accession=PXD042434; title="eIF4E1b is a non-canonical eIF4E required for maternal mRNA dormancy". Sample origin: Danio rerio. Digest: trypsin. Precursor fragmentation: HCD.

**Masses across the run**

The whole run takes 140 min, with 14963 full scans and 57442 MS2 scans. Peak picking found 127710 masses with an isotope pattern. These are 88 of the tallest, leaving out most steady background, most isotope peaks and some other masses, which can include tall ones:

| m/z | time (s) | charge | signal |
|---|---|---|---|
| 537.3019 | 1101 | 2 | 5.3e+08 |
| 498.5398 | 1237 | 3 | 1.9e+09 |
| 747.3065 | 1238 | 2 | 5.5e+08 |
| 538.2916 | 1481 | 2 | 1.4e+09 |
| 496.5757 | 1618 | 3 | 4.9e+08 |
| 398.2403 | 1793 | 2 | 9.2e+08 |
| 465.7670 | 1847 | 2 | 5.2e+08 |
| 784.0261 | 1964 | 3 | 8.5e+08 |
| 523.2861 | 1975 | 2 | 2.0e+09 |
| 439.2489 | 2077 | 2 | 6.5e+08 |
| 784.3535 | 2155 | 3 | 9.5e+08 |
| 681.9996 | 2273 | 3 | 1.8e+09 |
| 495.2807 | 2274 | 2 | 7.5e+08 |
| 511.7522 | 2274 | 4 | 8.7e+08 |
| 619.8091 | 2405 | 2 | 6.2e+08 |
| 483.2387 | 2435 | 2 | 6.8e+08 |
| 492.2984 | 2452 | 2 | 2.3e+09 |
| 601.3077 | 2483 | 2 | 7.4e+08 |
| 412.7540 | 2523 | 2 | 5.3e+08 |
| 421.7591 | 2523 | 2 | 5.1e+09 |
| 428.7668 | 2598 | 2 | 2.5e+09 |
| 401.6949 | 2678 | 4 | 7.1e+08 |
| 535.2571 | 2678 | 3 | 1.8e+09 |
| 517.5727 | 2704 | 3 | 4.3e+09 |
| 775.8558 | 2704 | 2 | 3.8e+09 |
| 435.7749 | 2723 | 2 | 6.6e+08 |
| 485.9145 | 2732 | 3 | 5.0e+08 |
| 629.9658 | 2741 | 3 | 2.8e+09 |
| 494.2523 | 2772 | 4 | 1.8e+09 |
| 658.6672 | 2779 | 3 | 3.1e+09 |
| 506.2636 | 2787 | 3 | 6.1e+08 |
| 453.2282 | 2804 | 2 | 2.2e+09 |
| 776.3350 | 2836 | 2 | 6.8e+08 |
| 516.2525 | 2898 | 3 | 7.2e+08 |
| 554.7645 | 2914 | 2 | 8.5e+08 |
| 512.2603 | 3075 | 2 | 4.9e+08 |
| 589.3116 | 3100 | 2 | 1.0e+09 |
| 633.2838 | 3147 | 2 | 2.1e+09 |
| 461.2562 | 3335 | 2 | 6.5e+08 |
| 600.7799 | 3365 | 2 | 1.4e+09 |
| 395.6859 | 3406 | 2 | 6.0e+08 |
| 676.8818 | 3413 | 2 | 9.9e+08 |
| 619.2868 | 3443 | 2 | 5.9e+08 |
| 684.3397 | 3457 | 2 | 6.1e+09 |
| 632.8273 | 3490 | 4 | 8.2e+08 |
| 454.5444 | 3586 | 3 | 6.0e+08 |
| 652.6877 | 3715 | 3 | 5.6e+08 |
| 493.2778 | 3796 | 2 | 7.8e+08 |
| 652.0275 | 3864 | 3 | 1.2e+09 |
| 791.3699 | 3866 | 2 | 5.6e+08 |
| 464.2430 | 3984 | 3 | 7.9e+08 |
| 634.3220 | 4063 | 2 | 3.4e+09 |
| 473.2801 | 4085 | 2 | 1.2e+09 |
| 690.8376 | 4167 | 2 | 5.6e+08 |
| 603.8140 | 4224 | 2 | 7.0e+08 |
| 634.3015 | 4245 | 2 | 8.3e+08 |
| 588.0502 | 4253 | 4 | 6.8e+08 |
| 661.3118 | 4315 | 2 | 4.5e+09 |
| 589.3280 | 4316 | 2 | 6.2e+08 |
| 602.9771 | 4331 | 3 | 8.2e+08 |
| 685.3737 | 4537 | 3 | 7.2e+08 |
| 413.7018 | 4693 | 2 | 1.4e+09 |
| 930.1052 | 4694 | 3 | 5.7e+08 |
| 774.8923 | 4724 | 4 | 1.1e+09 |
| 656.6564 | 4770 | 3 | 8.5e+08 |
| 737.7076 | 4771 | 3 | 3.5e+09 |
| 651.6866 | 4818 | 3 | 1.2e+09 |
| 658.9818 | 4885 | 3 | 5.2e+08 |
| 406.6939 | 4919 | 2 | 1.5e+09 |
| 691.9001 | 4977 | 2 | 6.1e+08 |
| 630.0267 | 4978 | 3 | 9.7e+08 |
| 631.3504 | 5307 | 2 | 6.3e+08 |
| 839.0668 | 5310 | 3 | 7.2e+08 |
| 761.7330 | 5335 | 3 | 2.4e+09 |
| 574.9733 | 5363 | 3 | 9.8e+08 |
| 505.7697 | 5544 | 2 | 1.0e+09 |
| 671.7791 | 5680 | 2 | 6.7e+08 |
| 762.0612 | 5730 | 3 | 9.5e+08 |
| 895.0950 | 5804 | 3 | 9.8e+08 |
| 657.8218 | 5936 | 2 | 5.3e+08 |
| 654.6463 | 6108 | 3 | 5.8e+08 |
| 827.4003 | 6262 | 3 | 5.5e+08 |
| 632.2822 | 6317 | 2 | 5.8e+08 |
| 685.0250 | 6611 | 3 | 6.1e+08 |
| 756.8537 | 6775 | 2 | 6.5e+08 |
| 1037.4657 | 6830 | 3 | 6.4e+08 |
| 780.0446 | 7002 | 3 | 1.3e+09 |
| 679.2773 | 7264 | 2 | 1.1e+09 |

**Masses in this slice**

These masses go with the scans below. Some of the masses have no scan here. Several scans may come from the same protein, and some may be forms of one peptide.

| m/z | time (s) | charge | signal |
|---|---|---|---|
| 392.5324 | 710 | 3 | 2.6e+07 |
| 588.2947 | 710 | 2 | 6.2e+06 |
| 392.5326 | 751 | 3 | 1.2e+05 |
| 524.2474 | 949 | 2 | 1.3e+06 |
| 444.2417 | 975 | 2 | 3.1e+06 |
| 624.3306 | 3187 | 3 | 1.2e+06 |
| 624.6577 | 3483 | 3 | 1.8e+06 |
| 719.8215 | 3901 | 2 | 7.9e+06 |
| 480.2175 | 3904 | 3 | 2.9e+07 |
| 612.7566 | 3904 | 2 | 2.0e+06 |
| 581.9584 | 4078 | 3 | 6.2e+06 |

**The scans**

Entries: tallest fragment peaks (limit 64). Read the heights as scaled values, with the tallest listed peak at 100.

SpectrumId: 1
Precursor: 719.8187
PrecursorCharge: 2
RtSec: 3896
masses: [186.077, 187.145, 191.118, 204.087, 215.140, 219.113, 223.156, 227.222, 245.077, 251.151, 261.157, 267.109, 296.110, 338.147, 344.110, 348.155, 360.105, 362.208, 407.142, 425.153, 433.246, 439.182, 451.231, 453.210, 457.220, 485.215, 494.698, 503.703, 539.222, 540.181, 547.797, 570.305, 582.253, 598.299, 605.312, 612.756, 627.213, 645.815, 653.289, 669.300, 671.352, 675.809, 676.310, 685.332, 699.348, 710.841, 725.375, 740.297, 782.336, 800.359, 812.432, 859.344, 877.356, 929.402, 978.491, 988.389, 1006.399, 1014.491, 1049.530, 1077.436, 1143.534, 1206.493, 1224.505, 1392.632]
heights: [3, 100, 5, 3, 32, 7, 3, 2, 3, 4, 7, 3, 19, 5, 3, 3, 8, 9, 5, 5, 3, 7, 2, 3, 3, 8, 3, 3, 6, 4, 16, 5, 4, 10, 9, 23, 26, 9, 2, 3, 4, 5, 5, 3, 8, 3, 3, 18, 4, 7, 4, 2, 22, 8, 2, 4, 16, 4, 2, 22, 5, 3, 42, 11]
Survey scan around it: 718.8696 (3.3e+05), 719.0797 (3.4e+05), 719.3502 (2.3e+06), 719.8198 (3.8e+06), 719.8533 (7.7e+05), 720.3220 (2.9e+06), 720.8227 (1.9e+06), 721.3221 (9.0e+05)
Fragment ions: 187.145 = a2, 191.118 = int. FA-CO, 215.140 = b2, 219.113 = int. FA, 223.156 = int. HI-CO, 245.077 = int. DE, 251.151 = int. HI, 267.109 = int. EH, 296.110 = y2, 338.147 = int. AEH, 348.155 = int. FAE, 362.208 = b3, 407.142 = y3-H2O, 425.153 = y3, 433.246 = b4, 439.182 = y7++, 451.231 = int. AEHI, 453.210 = int. HISD, 485.215 = int. FAEH, 494.698 = y8-H2O++, 503.703 = y8++, 539.222 = y9++, 540.181 = y4, 612.756 = y10++, 627.213 = y5, 669.300 = y11++, 671.352 = a6, 699.348 = b6, 740.297 = y6, 812.432 = b7, 859.344 = y7-H2O, 877.356 = y7, 988.389 = y8-H2O, 1006.399 = y8, 1014.491 = b9, 1077.436 = y9, 1143.534 = b10, 1206.493 = y10-H2O, 1224.505 = y10
Top hit: TIFAEHISDEC[+45.9877]K, probability 90%
From: Large ribosomal subunit protein uL3 (rpl3, A0A2R8Q924)

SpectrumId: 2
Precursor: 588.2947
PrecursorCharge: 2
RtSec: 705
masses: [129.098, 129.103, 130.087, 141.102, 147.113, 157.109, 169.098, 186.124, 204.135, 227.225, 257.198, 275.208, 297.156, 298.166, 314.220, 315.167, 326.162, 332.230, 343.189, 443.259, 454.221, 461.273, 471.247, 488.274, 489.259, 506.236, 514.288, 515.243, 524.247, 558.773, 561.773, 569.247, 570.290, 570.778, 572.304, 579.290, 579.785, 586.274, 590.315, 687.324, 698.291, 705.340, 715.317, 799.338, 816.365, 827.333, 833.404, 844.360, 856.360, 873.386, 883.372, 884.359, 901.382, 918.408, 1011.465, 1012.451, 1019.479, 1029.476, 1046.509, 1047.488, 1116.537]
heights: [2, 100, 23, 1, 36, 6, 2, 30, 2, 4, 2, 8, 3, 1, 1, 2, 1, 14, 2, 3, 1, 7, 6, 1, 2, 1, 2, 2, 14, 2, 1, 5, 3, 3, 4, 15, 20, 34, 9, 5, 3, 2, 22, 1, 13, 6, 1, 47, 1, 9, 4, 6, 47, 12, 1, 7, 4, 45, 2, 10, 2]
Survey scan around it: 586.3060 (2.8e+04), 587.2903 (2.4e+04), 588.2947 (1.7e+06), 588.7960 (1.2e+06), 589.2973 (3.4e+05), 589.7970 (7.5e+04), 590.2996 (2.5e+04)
Fragment ions: 129.103 = y1-H2O, 130.087 = y1-NH3, 147.113 = y1, 186.124 = int. GK, 257.198 = y2-H2O, 275.208 = y2, 297.156 = int. EGK-H2O, 314.220 = y3-H2O, 315.167 = int. EGK, 326.162 = b2-NH3, 332.230 = y3, 343.189 = b2, 443.259 = y4-H2O, 454.221 = b3-NH3, 461.273 = y4, 471.247 = b3, 506.236 = b8-H2O++, 515.243 = b8++, 569.247 = b4-NH3, 572.304 = y5-H2O, 579.290 = p-H2O++, 579.785 = p-NH3++, 586.274 = b4, 590.315 = y5, 687.324 = a5, 698.291 = b5-NH3, 705.340 = y6, 715.317 = b5, 816.365 = a6, 827.333 = b6-NH3, 833.404 = y7, 844.360 = b6, 873.386 = a7, 883.372 = b7-H2O, 884.359 = b7-NH3, 901.382 = b7, 1011.465 = b8-H2O, 1012.451 = b8-NH3, 1019.479 = y8, 1029.476 = b8
Top hit: RWQDEEGKK, probability 99%
From: Large ribosomal subunit protein uL3 (rpl3, A0A2R8Q924)

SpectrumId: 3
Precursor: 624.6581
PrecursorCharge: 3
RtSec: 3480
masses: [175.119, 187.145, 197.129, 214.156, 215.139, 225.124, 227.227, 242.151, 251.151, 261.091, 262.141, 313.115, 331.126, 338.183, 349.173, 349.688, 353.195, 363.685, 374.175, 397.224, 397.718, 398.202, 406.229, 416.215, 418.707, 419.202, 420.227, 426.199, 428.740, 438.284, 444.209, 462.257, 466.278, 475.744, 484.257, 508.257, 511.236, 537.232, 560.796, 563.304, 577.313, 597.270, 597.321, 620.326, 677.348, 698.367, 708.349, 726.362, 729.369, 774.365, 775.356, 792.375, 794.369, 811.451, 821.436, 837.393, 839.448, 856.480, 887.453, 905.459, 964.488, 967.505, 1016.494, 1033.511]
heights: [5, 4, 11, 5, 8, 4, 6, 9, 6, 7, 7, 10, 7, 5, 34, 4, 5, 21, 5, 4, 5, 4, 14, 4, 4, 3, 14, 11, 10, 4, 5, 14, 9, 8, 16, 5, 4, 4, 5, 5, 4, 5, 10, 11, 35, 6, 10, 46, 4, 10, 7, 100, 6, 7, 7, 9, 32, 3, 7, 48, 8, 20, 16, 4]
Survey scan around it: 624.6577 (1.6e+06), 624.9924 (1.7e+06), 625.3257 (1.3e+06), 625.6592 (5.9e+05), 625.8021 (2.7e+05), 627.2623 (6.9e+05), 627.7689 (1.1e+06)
Fragment ions: 187.145 = int. TI-CO, 197.129 = int. TI-H2O, 214.156 = int. IQ-CO, 215.139 = int. TI, 242.151 = int. IQ, 251.151 = int. HL, 261.091 = int. ME, 262.141 = y2, 331.126 = int. N[Deamidated]GGT, 338.183 = int. SHL, 349.173 = y3, 353.195 = b3, 363.685 = b6++, 374.175 = int. LME, 420.227 = b7++, 438.284 = a4, 462.257 = y4, 466.278 = b4, 475.744 = b8-NH3++, 484.257 = b8++, 508.257 = y10-H2O++, 511.236 = int. HLME, 563.304 = y5, 597.321 = b5, 620.326 = y6, 677.348 = y7, 698.367 = a6, 708.349 = b6-H2O, 726.362 = b6, 774.365 = y8-H2O, 775.356 = y8-NH3, 792.375 = y8, 811.451 = a7, 821.436 = b7-H2O, 839.448 = b7, 887.453 = y9-H2O, 905.459 = y9, 967.505 = b8, 1016.494 = y10-NH3, 1033.511 = y10
Top hit: KSHLMEIQLN[Deamidated]GGTISDK, probability 99%
From: Large ribosomal subunit protein uL3 (rpl3, A0A2R8Q924)

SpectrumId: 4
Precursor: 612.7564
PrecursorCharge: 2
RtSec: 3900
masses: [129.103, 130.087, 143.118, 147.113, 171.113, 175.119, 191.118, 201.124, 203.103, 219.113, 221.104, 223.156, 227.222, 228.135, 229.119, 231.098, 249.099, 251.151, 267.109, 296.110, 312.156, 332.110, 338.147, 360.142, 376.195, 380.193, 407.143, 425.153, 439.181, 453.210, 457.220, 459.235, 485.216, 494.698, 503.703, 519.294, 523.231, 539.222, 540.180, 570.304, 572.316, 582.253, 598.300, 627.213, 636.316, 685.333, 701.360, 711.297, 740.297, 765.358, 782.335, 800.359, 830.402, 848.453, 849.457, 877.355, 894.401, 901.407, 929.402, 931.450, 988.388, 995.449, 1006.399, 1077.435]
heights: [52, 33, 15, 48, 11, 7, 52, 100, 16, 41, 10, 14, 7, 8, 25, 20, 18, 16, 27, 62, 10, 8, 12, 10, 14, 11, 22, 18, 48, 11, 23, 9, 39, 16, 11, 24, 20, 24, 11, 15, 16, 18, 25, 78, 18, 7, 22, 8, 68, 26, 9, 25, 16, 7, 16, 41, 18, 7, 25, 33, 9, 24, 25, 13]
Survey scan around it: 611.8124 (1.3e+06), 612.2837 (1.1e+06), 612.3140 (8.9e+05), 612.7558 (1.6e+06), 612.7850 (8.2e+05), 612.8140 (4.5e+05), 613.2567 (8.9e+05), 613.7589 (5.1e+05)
Relative to scan 1, the neutral mass is about 214.12 Da lighter. Recurring here: scan 1's y5, y6, y7, y7++, y8, y8++, y9 and y9++. Shifted by that mass: scan 1's b6 to 485.216 (b4 here), b7 to 598.300 (b5 here), b9 to 800.359 (b7 here), b10 to 929.402 (b8 here).
Fragment ions: 129.103 = y1-H2O, 130.087 = y1-NH3, 147.113 = y1, 191.118 = a2, 201.124 = int. IS, 219.113 = b2, 223.156 = int. HI-CO, 249.099 = int. EH-H2O, 251.151 = int. HI, 267.109 = int. EH, 296.110 = y2, 332.110 = int. SDE, 338.147 = int. AEH, 380.193 = int. EHI, 407.143 = y3-H2O, 425.153 = y3, 439.181 = y7++, 453.210 = int. HISD, 457.220 = a4, 485.216 = b4, 494.698 = y8-H2O++, 503.703 = y8++, 539.222 = y9++, 540.180 = y4, 570.304 = a5, 598.300 = b5, 627.213 = y5, 685.333 = b6, 740.297 = y6, 800.359 = b7, 877.355 = y7, 901.407 = a8, 929.402 = b8, 988.388 = y8-H2O, 1006.399 = y8, 1077.435 = y9
Top hit: FAEHISDEC[+45.9877]K, probability 90%
From: Large ribosomal subunit protein uL3 (rpl3, A0A2R8Q924)

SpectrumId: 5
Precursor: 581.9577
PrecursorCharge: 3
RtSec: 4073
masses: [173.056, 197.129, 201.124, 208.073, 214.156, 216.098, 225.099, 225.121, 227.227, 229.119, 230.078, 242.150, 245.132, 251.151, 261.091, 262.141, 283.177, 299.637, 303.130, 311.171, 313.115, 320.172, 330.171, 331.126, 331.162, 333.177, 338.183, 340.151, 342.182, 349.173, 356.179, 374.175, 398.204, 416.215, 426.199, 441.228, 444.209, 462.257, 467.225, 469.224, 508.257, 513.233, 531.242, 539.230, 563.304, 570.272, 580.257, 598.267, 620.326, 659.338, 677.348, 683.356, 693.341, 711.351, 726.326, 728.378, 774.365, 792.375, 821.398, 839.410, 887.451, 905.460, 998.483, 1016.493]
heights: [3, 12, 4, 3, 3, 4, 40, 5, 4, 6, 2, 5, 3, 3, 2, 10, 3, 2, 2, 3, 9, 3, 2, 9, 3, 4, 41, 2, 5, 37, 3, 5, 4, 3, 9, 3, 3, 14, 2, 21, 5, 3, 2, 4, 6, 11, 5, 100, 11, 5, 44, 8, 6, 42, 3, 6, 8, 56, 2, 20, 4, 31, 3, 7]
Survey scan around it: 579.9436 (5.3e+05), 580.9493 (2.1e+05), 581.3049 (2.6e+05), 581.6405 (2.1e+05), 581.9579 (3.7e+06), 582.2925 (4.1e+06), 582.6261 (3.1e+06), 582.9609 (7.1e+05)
Relative to scan 3, this peptide measures about 128.10 Da lighter. Shared peaks include scan 3's y2, y3, y4, y5, y6, y7, y8 and y9. Shifted by that mass, divided by the ion's charge: that scan's b3 to 225.099 (b2 here), b4 to 338.183 (b3 here), b5 to 469.224 (b4 here), b6 to 598.267 (b5 here), b6++ to 299.637 (b5++ here).
Fragment ions: 173.056 = int. N[Deamidated]G, 201.124 = int. IS, 214.156 = int. IQ-CO, 216.098 = int. GGT, 225.099 = b2, 229.119 = int. LN[Deamidated], 230.078 = int. N[Deamidated]GG, 242.150 = int. IQ, 245.132 = int. LM, 251.151 = int. HL, 261.091 = int. ME, 262.141 = y2, 299.637 = b5++, 320.172 = b3-H2O, 330.171 = y7-H2O++, 331.126 = int. N[Deamidated]GGT, 331.162 = y3-H2O, 338.183 = b3, 349.173 = y3, 356.179 = b6++, 374.175 = int. LME, 441.228 = a4, 462.257 = y4, 469.224 = b4, 508.257 = y10-H2O++, 563.304 = y5, 570.272 = a5, 580.257 = b5-H2O, 598.267 = b5, 620.326 = y6, 659.338 = y7-H2O, 677.348 = y7, 683.356 = a6, 693.341 = b6-H2O, 711.351 = b6, 774.365 = y8-H2O, 792.375 = y8, 821.398 = b7-H2O, 839.410 = b7, 887.451 = y9-H2O, 905.460 = y9, 1016.493 = y10-NH3
Top hit: SHLMEIQLN[Deamidated]GGTISDK, probability 99%
From: Large ribosomal subunit protein uL3 (rpl3, A0A2R8Q924)

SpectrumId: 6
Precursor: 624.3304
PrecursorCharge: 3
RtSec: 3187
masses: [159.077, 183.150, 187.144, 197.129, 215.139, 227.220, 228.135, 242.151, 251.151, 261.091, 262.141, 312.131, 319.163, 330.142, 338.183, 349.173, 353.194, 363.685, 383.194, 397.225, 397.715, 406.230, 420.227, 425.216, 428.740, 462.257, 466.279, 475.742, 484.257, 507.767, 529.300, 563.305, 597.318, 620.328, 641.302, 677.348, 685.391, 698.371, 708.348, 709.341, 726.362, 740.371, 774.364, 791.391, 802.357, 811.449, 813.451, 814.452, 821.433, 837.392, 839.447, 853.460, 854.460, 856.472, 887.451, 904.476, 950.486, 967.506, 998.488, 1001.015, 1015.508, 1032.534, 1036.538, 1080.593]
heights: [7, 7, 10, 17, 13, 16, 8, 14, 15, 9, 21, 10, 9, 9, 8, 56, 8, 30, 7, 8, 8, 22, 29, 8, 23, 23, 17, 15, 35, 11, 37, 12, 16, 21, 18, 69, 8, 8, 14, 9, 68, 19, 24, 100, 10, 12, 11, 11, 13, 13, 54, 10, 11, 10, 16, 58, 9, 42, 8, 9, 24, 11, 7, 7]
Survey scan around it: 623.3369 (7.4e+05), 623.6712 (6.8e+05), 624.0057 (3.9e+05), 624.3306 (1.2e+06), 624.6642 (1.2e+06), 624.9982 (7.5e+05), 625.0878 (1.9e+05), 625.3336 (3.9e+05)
Compared with scan 3, the neutral mass is about 0.98 Da lighter. Shared peaks include that scan's b8, b8++, y2, y3, y4, y5, y6 and y7. Moved by the same mass: scan 3's y8 to 791.391, y9 to 904.476, y10 to 1032.534.
Fragment ions: 159.077 = int. GT, 187.144 = int. TI-CO, 197.129 = int. TI-H2O, 215.139 = int. TI, 228.135 = int. LN, 242.151 = int. IQ, 251.151 = int. HL, 261.091 = int. ME, 262.141 = y2, 330.142 = int. NGGT, 338.183 = int. SHL, 349.173 = y3, 353.194 = b3, 363.685 = b6++, 420.227 = b7++, 462.257 = y4, 466.279 = b4, 475.742 = b8-NH3++, 484.257 = b8++, 507.767 = y10-H2O++, 563.305 = y5, 597.318 = b5, 620.328 = y6, 677.348 = y7, 698.371 = a6, 708.348 = b6-H2O, 709.341 = b6-NH3, 726.362 = b6, 774.364 = y8-NH3, 791.391 = y8, 811.449 = a7, 821.433 = b7-H2O, 839.447 = b7, 887.451 = y9-NH3, 904.476 = y9, 950.486 = b8-NH3, 967.506 = b8, 1015.508 = y10-NH3, 1032.534 = y10, 1080.593 = b9
Top hit: KSHLMEIQLNGGTISDK, probability 99%
From: Large ribosomal subunit protein uL3 (rpl3, A0A2R8Q924)

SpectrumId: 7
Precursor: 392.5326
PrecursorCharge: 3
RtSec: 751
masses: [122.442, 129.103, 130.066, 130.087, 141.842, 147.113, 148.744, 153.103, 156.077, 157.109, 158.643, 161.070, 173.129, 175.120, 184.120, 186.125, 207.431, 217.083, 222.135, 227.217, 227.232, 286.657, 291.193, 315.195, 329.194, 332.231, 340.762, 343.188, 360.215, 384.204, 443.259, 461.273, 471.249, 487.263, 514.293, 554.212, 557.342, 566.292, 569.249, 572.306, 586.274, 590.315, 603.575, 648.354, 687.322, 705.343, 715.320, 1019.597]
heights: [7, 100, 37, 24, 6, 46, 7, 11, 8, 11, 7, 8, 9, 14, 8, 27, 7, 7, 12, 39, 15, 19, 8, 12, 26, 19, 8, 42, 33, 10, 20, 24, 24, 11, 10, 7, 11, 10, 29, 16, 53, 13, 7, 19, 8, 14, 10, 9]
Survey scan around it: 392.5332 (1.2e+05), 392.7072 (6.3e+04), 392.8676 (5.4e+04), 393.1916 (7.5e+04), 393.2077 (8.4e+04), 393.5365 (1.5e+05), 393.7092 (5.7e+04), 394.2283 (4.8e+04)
The same neutral mass as scan 2, at another charge. Recurring here: scan 2's b3, b4, b5, y1, y3, y4, y5 and y6.
Fragment ions: 129.103 = y1-H2O, 130.087 = y1-NH3, 147.113 = y1, 186.125 = int. GK, 222.135 = y4-H2O++, 286.657 = y5-H2O++, 315.195 = a2, 332.231 = y3, 343.188 = b2, 443.259 = y4-H2O, 461.273 = y4, 471.249 = b3, 569.249 = b4-NH3, 572.306 = y5-H2O, 586.274 = b4, 590.315 = y5, 687.322 = a5, 705.343 = y6, 715.320 = b5
Top hit: RWQDEEGKK, probability 99%
From: Large ribosomal subunit protein uL3 (rpl3, A0A2R8Q924)

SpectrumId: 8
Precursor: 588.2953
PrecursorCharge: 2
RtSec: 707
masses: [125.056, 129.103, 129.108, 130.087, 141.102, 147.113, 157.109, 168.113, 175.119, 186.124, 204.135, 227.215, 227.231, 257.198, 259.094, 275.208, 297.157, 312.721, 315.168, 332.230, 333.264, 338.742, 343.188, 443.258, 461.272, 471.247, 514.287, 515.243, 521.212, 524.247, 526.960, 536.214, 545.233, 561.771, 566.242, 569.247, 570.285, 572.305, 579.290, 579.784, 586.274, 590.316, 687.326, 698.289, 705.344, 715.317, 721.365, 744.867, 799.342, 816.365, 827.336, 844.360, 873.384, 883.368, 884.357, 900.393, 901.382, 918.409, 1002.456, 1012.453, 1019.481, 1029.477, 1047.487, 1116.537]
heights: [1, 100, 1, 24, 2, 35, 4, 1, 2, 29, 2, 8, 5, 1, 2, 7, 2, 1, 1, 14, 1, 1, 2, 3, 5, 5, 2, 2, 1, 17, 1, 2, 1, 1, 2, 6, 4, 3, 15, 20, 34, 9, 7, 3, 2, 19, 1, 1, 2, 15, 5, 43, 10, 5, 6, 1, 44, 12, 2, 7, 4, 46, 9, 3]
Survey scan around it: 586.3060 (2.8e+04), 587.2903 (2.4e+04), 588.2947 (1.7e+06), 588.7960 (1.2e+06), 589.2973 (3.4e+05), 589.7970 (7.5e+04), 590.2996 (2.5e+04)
Same neutral mass as scan 7, in a different charge state. Recurring here: scan 7's b3, b4, b5, y1, y3, y4, y5 and y6.
Fragment ions: 129.103 = y1-H2O, 130.087 = y1-NH3, 147.113 = y1, 186.124 = int. GK, 257.198 = y2-H2O, 259.094 = int. EE, 275.208 = y2, 297.157 = int. EGK-H2O, 315.168 = int. EGK, 332.230 = y3, 343.188 = b2, 461.272 = y4, 471.247 = b3, 515.243 = b8++, 569.247 = b4-NH3, 572.305 = y5-H2O, 579.290 = p-H2O++, 579.784 = p-NH3++, 586.274 = b4, 590.316 = y5, 687.326 = y6-H2O, 698.289 = b5-NH3, 705.344 = y6, 715.317 = b5, 816.365 = a6, 827.336 = b6-NH3, 844.360 = b6, 873.384 = a7, 883.368 = b7-H2O, 884.357 = b7-NH3, 901.382 = b7, 1002.456 = y8-NH3, 1012.453 = b8-NH3, 1019.481 = y8, 1029.477 = b8
Top hit: RWQDEEGKK, probability 99%
From: Large ribosomal subunit protein uL3 (rpl3, A0A2R8Q924)

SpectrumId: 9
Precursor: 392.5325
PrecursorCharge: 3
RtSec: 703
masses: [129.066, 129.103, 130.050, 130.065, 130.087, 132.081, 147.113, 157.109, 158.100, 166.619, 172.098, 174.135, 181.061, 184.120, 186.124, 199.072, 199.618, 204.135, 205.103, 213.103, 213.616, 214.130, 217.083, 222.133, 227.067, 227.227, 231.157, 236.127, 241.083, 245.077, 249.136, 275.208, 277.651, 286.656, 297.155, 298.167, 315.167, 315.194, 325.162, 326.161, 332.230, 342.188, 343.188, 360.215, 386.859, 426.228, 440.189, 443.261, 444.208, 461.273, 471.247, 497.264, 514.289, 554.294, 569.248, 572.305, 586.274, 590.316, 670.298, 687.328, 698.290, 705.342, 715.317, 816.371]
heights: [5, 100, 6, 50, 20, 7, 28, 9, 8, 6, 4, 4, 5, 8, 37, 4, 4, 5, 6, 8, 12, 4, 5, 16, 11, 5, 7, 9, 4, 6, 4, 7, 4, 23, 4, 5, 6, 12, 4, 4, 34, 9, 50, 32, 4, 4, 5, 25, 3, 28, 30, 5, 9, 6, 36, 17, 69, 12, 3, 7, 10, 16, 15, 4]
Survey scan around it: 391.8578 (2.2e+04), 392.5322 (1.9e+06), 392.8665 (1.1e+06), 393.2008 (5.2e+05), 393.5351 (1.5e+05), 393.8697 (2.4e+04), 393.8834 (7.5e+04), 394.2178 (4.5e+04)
The same precursor as scan 7. Shared peaks include that scan's b3, b4, b5, y1, y3, y4, y5 and y6.
Fragment ions: 129.103 = y1-H2O, 130.087 = y1-NH3, 147.113 = y1, 166.619 = y3++, 172.098 = b2++, 186.124 = int. GK, 217.083 = int. DE-CO, 222.133 = y4-H2O++, 227.067 = int. DE-H2O, 236.127 = b3++, 245.077 = int. DE, 275.208 = y2, 286.656 = y5-H2O++, 297.155 = int. EGK-H2O, 315.167 = int. EGK, 315.194 = a2, 326.161 = b2-NH3, 332.230 = y3, 343.188 = b2, 386.859 = p-NH3+++, 443.261 = y4-H2O, 444.208 = int. EEGK, 461.273 = y4, 471.247 = b3, 569.248 = b4-NH3, 572.305 = y5-H2O, 586.274 = b4, 590.316 = y5, 687.328 = y6-H2O, 698.290 = b5-NH3, 705.342 = y6, 715.317 = b5, 816.371 = y7-NH3
Top hit: RWQDEEGKK, probability 99%
From: Large ribosomal subunit protein uL3 (rpl3, A0A2R8Q924)

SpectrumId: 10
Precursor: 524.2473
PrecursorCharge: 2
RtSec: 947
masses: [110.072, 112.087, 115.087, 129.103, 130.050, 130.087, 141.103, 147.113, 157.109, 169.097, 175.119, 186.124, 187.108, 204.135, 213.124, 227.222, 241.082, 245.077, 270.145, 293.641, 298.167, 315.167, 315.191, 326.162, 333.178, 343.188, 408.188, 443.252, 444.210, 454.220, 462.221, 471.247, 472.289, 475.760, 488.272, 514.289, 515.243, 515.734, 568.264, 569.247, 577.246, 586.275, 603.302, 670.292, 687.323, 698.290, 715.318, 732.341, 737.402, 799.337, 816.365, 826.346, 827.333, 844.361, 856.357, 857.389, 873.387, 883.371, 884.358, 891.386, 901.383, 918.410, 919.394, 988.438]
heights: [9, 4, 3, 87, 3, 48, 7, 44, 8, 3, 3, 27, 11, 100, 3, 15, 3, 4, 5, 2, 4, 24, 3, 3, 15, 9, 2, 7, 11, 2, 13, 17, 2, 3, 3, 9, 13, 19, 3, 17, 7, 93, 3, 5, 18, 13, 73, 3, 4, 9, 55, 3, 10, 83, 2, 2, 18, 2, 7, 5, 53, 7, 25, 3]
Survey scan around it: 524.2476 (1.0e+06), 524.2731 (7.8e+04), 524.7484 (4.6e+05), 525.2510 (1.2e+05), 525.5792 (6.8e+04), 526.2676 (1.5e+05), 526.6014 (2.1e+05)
Compared with scan 2, this peptide measures about 128.09 Da lighter. Recurring here: scan 2's b2, b3, b4, b5, b6, b7 and y1. Shifted by that mass: scan 2's y3 to 204.135 (y2 here), y4 to 333.178 (y3 here), y5 to 462.221 (y4 here), y6 to 577.246 (y5 here), y8 to 891.386 (y7 here).
Fragment ions: 112.087 = imm. R-NH3, 129.103 = y1-H2O, 130.087 = y1-NH3, 147.113 = y1, 186.124 = y2-H2O, 187.108 = y2-NH3, 204.135 = y2, 245.077 = int. DE, 293.641 = b4++, 315.167 = y3-H2O, 315.191 = a2, 326.162 = b2-NH3, 333.178 = y3, 343.188 = b2, 443.252 = a3, 444.210 = y4-H2O, 454.220 = b3-NH3, 462.221 = y4, 471.247 = b3, 515.243 = p-H2O++, 515.734 = p-NH3++, 568.264 = b4-H2O, 569.247 = b4-NH3, 577.246 = y5, 586.275 = b4, 687.323 = a5, 698.290 = b5-NH3, 715.318 = b5, 816.365 = a6, 826.346 = b6-H2O, 827.333 = b6-NH3, 844.361 = b6, 873.387 = a7, 883.371 = b7-H2O, 884.358 = b7-NH3, 891.386 = y7, 901.383 = b7
Top hit: RWQDEEGK, probability 99%
From: Large ribosomal subunit protein uL3 (rpl3, A0A2R8Q924)

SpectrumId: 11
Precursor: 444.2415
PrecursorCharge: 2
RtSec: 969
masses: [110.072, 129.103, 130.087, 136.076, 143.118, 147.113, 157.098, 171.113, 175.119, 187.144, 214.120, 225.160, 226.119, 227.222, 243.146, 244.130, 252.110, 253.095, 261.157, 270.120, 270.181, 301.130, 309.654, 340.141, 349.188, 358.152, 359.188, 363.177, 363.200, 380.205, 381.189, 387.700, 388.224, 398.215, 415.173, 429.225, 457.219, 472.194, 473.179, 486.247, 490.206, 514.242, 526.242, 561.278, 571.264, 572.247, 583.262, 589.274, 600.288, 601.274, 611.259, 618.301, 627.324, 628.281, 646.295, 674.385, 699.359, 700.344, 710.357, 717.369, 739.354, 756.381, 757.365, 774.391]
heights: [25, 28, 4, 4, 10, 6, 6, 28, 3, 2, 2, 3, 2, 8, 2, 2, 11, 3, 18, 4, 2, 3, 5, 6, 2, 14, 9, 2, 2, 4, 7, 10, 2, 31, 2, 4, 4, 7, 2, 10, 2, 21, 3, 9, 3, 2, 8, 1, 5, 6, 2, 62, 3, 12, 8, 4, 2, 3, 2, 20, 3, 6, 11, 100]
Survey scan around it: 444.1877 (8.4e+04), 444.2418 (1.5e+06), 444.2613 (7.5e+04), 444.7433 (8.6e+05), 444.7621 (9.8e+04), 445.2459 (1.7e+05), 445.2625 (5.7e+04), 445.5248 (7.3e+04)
Fragment ions: 110.072 = imm. H, 129.103 = y1-H2O, 130.087 = y1-NH3, 136.076 = imm. Y, 143.118 = a2, 147.113 = y1, 157.098 = int. GV, 171.113 = b2, 214.120 = int. GVG, 243.146 = y2-H2O, 244.130 = y2-NH3, 252.110 = int. HN, 261.157 = y2, 270.181 = b3, 301.130 = int. YH, 309.654 = y5++, 358.152 = int. GYH, 359.188 = y6++, 380.205 = y3-H2O, 381.189 = y3-NH3, 387.700 = y7++, 398.215 = y3, 415.173 = int. YHN, 457.219 = int. VGYH, 472.194 = int. GYHN, 561.278 = y4, 601.274 = y5-NH3, 618.301 = y5, 627.324 = b6, 700.344 = y6-NH3, 717.369 = y6, 757.365 = y7-NH3, 774.391 = y7
Top hit: IGVGYHNK, probability 99%
From: Large ribosomal subunit protein uL3 (rpl3, A0A2R8Q924)

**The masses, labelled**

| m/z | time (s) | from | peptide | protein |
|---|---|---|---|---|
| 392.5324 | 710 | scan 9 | RWQDEEGKK | rpl3 |
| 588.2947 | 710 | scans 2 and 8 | RWQDEEGKK | rpl3 |
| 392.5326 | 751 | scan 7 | RWQDEEGKK | rpl3 |
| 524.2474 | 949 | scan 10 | RWQDEEGK | rpl3 |
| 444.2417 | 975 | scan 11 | IGVGYHNK | rpl3 |
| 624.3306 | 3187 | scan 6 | KSHLMEIQLNGGTISDK | rpl3 |
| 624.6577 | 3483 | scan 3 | KSHLMEIQLN[Deamidated]GGTISDK | rpl3 |
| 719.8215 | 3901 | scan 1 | TIFAEHISDEC[+45.9877]K | rpl3 |
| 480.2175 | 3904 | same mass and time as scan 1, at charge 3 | TIFAEHISDEC[+45.9877]K | rpl3 |
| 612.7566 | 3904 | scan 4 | FAEHISDEC[+45.9877]K | rpl3 |
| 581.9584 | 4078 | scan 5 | SHLMEIQLN[Deamidated]GGTISDK | rpl3 |

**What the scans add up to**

- Scans 1, 2, 3, 4, 5, 6, 7, 8, 9, 10 and 11: 7 peptides of Large ribosomal subunit protein uL3 (rpl3, A0A2R8Q924). These scans cover residues 104-115, 136-144, 177-193 and 287-294 of its 403 residues.